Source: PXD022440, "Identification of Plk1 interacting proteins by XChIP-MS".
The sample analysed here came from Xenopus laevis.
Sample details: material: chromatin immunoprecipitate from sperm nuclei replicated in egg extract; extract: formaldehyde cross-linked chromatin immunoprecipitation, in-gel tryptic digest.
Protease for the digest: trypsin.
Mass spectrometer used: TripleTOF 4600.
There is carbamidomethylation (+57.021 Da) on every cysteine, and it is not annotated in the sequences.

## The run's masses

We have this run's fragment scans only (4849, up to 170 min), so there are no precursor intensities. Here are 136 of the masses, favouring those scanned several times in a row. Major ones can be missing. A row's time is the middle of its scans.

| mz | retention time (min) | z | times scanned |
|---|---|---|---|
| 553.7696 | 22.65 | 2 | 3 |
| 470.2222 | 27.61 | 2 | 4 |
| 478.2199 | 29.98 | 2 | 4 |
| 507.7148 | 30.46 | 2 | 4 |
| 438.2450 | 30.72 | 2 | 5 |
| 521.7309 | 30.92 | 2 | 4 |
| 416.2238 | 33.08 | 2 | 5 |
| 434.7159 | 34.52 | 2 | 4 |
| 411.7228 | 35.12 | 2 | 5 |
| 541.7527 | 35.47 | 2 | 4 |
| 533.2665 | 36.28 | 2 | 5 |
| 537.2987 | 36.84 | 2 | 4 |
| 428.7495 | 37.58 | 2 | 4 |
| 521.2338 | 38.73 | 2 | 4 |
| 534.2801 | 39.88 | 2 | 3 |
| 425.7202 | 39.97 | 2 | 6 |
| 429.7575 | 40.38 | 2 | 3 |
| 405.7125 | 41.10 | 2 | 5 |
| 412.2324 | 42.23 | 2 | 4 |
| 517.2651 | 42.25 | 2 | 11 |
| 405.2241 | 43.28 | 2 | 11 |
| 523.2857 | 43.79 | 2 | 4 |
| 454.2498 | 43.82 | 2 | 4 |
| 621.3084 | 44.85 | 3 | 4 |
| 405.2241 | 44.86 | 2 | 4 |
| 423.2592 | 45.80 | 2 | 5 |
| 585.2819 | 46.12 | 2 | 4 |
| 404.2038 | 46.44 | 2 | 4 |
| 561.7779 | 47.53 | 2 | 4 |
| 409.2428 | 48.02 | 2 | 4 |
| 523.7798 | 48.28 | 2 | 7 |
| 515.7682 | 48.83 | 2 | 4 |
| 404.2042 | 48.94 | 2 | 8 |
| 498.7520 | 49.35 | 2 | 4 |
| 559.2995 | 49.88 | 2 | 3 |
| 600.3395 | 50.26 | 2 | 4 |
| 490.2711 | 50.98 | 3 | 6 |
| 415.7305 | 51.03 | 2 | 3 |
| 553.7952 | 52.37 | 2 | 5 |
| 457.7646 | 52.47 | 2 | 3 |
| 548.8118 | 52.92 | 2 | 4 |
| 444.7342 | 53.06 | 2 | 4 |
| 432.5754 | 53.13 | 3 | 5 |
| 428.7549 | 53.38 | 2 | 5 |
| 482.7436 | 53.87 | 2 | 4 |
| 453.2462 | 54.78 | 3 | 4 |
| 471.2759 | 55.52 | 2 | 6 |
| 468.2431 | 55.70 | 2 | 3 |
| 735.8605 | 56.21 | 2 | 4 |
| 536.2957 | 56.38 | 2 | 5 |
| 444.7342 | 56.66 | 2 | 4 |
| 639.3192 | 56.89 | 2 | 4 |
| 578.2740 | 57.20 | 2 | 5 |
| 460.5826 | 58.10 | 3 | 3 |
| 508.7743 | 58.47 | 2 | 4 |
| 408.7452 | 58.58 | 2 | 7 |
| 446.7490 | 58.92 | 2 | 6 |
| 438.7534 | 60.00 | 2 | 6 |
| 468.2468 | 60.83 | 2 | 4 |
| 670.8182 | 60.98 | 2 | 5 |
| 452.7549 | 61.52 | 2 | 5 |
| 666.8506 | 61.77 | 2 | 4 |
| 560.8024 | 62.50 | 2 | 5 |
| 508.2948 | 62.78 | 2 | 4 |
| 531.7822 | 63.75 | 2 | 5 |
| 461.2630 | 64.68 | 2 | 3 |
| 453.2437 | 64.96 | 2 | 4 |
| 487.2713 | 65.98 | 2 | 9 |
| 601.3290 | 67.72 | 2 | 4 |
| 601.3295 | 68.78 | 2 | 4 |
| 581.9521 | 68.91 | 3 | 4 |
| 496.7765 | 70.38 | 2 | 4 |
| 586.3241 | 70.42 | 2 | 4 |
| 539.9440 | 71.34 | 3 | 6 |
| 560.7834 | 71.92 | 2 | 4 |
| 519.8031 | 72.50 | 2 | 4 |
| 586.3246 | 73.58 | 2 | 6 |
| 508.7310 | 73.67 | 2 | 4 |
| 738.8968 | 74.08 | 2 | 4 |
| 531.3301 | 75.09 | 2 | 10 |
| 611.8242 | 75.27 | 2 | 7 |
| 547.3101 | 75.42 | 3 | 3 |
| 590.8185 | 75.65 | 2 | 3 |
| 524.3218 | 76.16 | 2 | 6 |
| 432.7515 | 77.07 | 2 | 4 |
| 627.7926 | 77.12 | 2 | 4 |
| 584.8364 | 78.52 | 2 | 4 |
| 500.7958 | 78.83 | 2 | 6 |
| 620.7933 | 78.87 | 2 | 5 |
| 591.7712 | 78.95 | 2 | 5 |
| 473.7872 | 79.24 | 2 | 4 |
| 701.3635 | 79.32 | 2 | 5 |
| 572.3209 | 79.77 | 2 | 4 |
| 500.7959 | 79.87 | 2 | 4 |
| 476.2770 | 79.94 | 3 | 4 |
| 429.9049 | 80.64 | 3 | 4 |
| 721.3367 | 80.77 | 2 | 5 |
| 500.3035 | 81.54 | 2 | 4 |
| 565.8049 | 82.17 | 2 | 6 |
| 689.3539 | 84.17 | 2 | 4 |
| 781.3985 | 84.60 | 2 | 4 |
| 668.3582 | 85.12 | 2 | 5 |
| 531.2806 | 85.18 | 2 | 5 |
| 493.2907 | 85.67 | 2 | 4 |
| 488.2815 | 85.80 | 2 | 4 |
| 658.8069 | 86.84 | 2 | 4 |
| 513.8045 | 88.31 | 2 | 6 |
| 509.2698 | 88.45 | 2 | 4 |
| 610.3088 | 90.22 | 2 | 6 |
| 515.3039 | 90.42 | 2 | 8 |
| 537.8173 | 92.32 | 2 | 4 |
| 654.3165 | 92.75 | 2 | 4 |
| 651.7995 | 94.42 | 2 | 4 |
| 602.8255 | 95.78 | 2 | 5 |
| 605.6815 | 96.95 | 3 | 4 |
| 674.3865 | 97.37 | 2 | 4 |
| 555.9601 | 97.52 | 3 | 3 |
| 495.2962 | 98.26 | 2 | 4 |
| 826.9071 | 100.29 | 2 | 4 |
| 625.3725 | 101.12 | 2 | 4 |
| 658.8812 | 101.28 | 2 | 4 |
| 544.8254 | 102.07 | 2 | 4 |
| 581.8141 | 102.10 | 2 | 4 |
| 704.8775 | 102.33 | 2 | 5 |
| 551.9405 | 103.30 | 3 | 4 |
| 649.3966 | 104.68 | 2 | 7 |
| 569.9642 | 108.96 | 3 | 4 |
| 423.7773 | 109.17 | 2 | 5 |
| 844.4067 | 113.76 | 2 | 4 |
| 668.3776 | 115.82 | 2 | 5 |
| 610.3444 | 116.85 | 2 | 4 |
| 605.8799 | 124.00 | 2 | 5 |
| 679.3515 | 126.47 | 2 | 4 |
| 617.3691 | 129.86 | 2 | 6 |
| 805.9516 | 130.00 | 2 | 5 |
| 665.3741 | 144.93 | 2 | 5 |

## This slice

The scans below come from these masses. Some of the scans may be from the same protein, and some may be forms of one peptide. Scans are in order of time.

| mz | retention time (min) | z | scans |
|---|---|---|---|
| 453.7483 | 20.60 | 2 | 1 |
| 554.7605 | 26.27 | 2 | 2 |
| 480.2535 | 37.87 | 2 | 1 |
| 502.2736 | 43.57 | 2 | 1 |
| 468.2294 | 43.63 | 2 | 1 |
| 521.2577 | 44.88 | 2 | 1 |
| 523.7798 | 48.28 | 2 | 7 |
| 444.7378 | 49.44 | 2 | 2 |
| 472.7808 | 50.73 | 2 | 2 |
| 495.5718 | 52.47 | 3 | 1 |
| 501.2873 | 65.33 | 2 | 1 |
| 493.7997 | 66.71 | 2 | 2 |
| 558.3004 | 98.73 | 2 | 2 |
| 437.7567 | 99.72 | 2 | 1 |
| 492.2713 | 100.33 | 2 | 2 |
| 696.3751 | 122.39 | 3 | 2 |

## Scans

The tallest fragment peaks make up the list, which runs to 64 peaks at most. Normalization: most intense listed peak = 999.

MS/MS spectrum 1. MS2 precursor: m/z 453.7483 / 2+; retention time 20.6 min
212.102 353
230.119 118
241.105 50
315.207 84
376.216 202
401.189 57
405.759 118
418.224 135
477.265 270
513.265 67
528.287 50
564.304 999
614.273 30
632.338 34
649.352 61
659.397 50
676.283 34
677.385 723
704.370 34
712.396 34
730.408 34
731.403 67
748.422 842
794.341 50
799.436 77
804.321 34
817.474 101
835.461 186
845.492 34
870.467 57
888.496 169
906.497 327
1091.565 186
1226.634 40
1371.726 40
Labelled peaks:
564.30  y5
748.42  y7
677.39  y6
212.10  b3-H2O
906.50  parent
477.27  y4
376.22  y3
835.46  y8
418.22  y8 2+
513.27  b6-H2O
731.40  y7-NH3
730.41  y7-H2O
ID: ASALSTTQK, 0.99

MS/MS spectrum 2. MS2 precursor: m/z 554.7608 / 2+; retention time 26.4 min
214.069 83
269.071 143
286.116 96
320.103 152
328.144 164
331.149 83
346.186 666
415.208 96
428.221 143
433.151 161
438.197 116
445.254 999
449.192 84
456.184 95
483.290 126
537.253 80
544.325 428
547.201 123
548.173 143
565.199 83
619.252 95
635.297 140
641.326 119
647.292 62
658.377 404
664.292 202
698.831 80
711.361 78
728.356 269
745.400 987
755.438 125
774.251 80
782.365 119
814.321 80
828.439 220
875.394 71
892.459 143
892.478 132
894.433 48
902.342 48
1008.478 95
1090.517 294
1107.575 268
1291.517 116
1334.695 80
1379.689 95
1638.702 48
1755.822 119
Labelled peaks:
445.25  y4
745.40  y7
346.19  y3
544.33  y5
828.44  y8-CH4SO
548.17  b5-NH3
565.20  b5
ID: DTM[Oxidation]SNVVGNR, 0.90

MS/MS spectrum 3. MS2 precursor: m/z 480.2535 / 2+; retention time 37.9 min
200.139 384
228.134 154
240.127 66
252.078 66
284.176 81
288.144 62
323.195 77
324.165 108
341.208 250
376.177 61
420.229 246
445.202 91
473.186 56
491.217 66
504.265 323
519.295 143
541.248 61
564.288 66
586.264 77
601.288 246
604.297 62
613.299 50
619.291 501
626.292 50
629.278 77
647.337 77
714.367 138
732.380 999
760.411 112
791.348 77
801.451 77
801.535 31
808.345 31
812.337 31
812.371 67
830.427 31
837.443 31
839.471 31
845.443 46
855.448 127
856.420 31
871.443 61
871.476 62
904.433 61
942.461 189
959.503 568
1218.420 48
Labelled peaks:
732.38  y6
959.50  parent
619.29  y5
200.14  a2
504.27  y4
601.29  y5-H2O
228.13  b2
714.37  y6-H2O
324.17  y3-NH3
284.18  y2
473.19  internal-DYGH
845.44  y7
ID: NLIDYGHK, 0.99

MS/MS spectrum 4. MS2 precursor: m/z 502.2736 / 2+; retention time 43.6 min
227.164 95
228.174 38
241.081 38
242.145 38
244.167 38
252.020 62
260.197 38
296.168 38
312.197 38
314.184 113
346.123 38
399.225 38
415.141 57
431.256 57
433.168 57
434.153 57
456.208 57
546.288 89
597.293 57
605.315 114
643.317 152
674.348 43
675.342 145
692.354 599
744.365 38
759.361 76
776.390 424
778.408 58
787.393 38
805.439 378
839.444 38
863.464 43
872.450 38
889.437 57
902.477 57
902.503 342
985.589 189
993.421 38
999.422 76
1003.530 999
Labelled peaks:
1003.53  parent
692.35  y6
805.44  y7
605.32  y5
597.29  b6-H2O
902.48  y8
674.35  y6-H2O
260.20  y2
312.20  b3
399.23  b4
ID: TPLSSEEIK, 0.98

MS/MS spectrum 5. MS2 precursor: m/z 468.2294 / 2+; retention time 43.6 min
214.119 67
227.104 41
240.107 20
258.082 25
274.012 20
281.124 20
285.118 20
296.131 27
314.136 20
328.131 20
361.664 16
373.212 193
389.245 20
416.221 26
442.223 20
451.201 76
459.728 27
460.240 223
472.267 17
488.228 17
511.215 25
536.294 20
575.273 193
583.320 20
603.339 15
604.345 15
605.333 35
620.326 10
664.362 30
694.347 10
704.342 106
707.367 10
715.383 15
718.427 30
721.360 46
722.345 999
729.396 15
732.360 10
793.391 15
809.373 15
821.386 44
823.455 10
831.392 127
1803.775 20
Labelled peaks:
722.35  y6
460.24  y4
575.27  y5
373.21  y3
704.34  y6-H2O
214.12  b2
227.10  internal-PE
314.14  internal-SPE
ID: NVFDSPEK, 0.99

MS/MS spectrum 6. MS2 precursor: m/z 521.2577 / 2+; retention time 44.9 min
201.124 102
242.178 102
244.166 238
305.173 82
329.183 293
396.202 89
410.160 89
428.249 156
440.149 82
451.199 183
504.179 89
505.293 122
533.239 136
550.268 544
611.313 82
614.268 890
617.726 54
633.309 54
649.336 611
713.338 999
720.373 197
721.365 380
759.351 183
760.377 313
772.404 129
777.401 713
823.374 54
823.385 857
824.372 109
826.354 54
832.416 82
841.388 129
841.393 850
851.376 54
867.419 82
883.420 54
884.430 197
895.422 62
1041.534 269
Labelled peaks:
713.34  y5
614.27  y4
649.34  y5-CH4SO
329.18  b3
451.20  y3
428.25  b4
841.39  y6
824.37  y6-NH3
201.12  b2
440.15  internal-YM[Oxidation]E
823.37  y6-H2O
ID: SLQVYM[Oxidation]ER, 0.99

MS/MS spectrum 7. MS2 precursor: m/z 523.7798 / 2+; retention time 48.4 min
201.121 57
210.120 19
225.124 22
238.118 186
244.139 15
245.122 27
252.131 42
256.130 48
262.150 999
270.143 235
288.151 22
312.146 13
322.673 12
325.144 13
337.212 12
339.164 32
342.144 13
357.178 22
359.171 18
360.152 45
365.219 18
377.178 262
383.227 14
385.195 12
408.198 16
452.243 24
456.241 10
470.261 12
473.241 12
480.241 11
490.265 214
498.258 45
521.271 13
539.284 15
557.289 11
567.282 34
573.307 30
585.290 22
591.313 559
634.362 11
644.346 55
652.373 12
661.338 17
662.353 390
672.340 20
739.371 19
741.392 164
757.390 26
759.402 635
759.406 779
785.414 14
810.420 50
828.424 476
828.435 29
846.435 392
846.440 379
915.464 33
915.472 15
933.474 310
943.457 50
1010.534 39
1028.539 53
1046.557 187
Labelled peaks: none made
ID: no confident match

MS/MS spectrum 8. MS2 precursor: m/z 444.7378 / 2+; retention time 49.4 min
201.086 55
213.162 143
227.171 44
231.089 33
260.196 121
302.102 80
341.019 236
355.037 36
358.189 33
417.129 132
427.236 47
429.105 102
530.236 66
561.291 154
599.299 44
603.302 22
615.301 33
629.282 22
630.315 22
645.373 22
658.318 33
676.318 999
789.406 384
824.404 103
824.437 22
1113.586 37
Labelled peaks:
676.32  y6
789.41  y7
561.29  y5
213.16  b2
417.13  internal-DDAD
260.20  y2
302.10  internal-DDA
658.32  y6-H2O
629.28  b6
ID: VLDDADLK, 0.98

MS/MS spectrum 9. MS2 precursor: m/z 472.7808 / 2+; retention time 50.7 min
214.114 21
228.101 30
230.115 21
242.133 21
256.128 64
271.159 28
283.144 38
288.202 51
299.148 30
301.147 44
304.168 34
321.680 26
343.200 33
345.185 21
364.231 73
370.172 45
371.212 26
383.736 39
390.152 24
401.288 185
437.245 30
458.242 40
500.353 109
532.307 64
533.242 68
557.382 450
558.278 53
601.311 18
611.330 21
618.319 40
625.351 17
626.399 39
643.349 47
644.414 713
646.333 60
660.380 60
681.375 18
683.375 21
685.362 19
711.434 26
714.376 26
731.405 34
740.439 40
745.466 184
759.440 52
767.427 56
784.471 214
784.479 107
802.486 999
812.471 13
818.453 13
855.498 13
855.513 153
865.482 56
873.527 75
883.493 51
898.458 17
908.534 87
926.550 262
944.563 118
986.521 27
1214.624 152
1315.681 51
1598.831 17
Labelled peaks:
802.49  y8
644.41  y6
557.38  y5
784.47  y8-H2O
401.29  y3
745.47  y7
944.56  parent
500.35  y4
873.53  y9
364.23  y7-H2O 2+
288.20  y2
370.17  b5-H2O
301.15  b4
626.40  y6-H2O
283.14  b4-H2O
230.12  internal-AGT
855.50  y9-H2O
ID: AAGTSGVLLR, 0.99

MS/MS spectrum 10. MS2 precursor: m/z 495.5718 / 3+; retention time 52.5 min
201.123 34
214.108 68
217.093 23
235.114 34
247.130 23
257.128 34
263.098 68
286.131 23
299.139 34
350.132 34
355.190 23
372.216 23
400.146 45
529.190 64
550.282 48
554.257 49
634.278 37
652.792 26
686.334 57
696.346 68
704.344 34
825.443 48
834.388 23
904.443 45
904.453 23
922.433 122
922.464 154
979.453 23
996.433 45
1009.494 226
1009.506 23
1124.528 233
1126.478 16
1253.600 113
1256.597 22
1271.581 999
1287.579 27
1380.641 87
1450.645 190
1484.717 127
Relative to scan 5, the neutral mass is about 549.25 Da heavier. Moved by the same mass: that scan's y3 to 922.46 (y7 here), y4 to 1009.49 (y8 here), y5 to 1124.53 (y9 here), y6 to 1271.58 (y10 here).
Labelled peaks:
1271.58  y10
1124.53  y9
1009.49  y8
922.46  y7
1253.60  y10-H2O
696.35  y5
554.26  y9-NH3 2+
904.44  y7-H2O
ID: NVFDSPEKEYEK, 0.90

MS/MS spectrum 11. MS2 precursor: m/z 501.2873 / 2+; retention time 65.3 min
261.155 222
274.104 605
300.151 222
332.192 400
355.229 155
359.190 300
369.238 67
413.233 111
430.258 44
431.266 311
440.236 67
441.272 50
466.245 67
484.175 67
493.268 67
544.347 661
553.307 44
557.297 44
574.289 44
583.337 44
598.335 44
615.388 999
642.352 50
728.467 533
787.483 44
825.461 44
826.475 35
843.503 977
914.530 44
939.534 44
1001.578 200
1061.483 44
Labelled peaks:
615.39  y7
843.50  y9
544.35  y6
274.10  b3
728.47  y8
332.19  y4
431.27  y5
261.16  y3
553.31  b6-H2O
914.53  y10
826.48  y9-NH3
ID: SADIALVAGGK, 0.99

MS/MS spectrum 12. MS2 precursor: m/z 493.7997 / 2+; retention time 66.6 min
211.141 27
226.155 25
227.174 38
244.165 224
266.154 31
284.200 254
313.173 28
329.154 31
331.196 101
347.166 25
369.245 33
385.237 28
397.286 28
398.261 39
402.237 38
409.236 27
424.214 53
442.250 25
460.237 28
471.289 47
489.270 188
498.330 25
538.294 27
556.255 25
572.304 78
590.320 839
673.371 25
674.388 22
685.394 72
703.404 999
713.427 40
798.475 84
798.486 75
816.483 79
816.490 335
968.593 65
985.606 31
Labelled peaks:
703.40  y7
590.32  y6
284.20  b3
244.17  y2
489.27  y5
331.20  y3
798.48  y8-H2O
816.48  y8
572.30  y6-H2O
685.39  y7-H2O
402.24  y4
397.29  b4
226.16  y2-H2O
498.33  b5
ID: GLILTSASPK, 0.99

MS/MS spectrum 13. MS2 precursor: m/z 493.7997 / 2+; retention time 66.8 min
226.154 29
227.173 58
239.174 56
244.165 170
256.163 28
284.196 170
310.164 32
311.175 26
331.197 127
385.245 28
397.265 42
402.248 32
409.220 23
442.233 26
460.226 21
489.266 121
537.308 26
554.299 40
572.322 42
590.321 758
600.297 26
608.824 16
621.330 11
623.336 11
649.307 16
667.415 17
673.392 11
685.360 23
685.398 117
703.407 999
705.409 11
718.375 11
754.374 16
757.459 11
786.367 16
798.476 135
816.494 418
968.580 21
Same precursor as scan 12 and at about the same time. Shared peaks include that scan's b3, y2, y3, y5, y6 and y7.
Labelled peaks:
703.41  y7
590.32  y6
284.20  b3
244.17  y2
798.48  y8-H2O
331.20  y3
489.27  y5
226.15  y2-H2O
ID: GLILTSASPK, 0.99

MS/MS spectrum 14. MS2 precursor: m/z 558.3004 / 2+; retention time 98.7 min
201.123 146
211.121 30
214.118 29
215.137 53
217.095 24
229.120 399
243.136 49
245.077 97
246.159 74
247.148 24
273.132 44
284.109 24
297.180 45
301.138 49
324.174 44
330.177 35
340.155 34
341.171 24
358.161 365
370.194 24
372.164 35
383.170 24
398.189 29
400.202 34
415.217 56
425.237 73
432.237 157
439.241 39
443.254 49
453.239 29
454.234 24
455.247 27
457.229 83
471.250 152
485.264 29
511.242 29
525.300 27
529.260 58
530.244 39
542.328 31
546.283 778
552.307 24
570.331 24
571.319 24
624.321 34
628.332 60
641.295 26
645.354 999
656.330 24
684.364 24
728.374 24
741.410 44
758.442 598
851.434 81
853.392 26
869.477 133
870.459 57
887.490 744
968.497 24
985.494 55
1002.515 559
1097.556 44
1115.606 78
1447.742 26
Labelled peaks:
645.35  y5
546.28  y4
887.49  y7
758.44  y6
1002.52  y8
229.12  b2
358.16  b3
432.24  y3
471.25  b4
201.12  a2
869.48  y7-H2O
246.16  y2
628.33  y5-NH3
529.26  y4-NH3
870.46  y7-NH3
415.22  y3-NH3
985.49  y8-NH3
243.14  internal-EL
443.25  a4
741.41  y6-NH3
400.20  internal-VNW
340.16  b3-H2O
542.33  a5
453.24  b4-H2O
552.31  b5-H2O
570.33  b5
684.36  b6
ID: LDELVNWAR, 0.99

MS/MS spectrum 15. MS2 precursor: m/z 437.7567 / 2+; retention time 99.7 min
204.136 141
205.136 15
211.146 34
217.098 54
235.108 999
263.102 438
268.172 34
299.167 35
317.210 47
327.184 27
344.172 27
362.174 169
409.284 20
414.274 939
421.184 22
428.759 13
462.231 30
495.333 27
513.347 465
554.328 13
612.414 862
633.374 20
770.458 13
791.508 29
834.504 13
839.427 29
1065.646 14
Labelled peaks:
235.11  a2
414.27  y4
612.41  y6
513.35  y5
263.10  b2
362.17  b3
204.14  y2
211.15  internal-PI
409.28  internal-VVPI
428.76  parent-H2O 2+
ID: DFVVPIGK, 0.99

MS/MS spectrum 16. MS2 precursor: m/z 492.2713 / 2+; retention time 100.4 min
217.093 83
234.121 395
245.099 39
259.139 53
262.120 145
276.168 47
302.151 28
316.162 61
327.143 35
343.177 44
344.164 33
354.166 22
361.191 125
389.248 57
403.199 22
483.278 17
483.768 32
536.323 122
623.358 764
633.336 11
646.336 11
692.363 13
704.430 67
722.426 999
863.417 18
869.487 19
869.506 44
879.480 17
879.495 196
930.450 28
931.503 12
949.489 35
Labelled peaks:
722.43  y6
623.36  y5
234.12  a2
262.12  b2
361.19  b3
536.32  y4
389.25  y3
259.14  y2-NH3
276.17  y2
343.18  b3-H2O
344.16  b3-NH3
483.77  parent-NH3 2+
869.49  y7
ID: NFVSFITR, 0.99

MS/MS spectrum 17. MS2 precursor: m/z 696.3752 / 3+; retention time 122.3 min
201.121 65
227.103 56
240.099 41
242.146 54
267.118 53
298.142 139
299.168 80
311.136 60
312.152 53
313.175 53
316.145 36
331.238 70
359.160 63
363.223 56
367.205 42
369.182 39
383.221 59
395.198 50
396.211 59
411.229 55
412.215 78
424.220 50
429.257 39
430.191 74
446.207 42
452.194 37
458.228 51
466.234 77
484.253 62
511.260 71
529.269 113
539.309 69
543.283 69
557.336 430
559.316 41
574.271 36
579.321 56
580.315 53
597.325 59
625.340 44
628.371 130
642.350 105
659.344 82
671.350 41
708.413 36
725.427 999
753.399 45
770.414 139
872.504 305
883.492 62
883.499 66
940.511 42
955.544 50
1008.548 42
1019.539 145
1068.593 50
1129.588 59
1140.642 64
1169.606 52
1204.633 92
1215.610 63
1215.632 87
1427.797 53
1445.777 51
Labelled peaks:
725.43  y7
557.34  y5
872.50  y8
1019.54  y9
298.14  internal-APE
770.41  b7
628.37  y6
529.27  b5
642.35  b6
1204.63  y11
659.34  y12 2+
466.23  internal-PAPEA
511.26  b5-H2O
331.24  y3
539.31  y5-H2O
201.12  b2
359.16  internal-TEQ
1215.61  b11
883.49  b8
1129.59  y10-H2O
227.10  internal-PE
363.22  y7 2+
579.32  internal-PAPEAL
411.23  internal-PEAL
312.15  b3-H2O
1445.78  y13
458.23  b4
395.20  internal-PAPE
1068.59  b10
446.21  internal-LGQM[Oxidation]
940.51  b9
369.18  internal-APEA
ID: VTEQALQLGQM[Oxidation]FPAPEALK, 0.99

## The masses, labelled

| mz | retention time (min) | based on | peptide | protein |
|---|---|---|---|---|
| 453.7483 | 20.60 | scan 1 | ASALSTTQK | npm1 |
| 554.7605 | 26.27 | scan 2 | DTM[Oxidation]SNVVGNR | eci1.L |
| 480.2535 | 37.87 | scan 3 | NLIDYGHK | ndufb5.L |
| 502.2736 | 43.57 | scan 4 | TPLSSEEIK | npm1 |
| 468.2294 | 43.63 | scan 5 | NVFDSPEK | ndufb5.L |
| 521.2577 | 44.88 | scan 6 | SLQVYM[Oxidation]ER | eci1.L |
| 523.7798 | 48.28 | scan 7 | unassigned | - |
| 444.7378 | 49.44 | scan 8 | VLDDADLK | a variant or close relative of hspa5 |
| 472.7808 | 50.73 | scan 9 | AAGTSGVLLR | mrpl2.L |
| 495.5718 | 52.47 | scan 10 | NVFDSPEKEYEK | ndufb5.L |
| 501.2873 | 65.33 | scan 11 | SADIALVAGGK | mrpl2.L |
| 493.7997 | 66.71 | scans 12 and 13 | GLILTSASPK | eci1.L |
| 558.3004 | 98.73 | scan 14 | LDELVNWAR | ndufs7.L |
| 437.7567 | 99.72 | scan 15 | DFVVPIGK | a variant or close relative of pdhb.S |
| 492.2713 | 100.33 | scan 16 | NFVSFITR | eci1.L |
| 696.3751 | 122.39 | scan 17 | VTEQALQLGQM[Oxidation]FPAPEALK | eci1.L |

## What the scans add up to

- Scans 1 and 4: 2 peptides of Nucleophosmin (npm1, P07222). These scans cover residues 210-218 and 241-249 of its 299 residues.
- Scans 2, 6, 12, 13, 16 and 17: 5 peptides of Enoyl-CoA delta isomerase 1, mitochondrial (eci1.L, Q6IR83). These scans cover residues 90-99, 188-216, 273-280 and 286-293 of its 298 residues.
- Scans 3, 5 and 10: 3 peptides of NADH dehydrogenase [ubiquinone] 1 beta subcomplex subunit 5, mitochondrial (ndufb5.L, Q8AVD8). These scans cover residues 121-132 and 174-181 of its 186 residues.
- Scans 9 and 11: 2 peptides of Large ribosomal subunit protein uL2m (mrpl2.L, Q66IU2). These scans cover residues 124-134 and 197-206 of its 294 residues.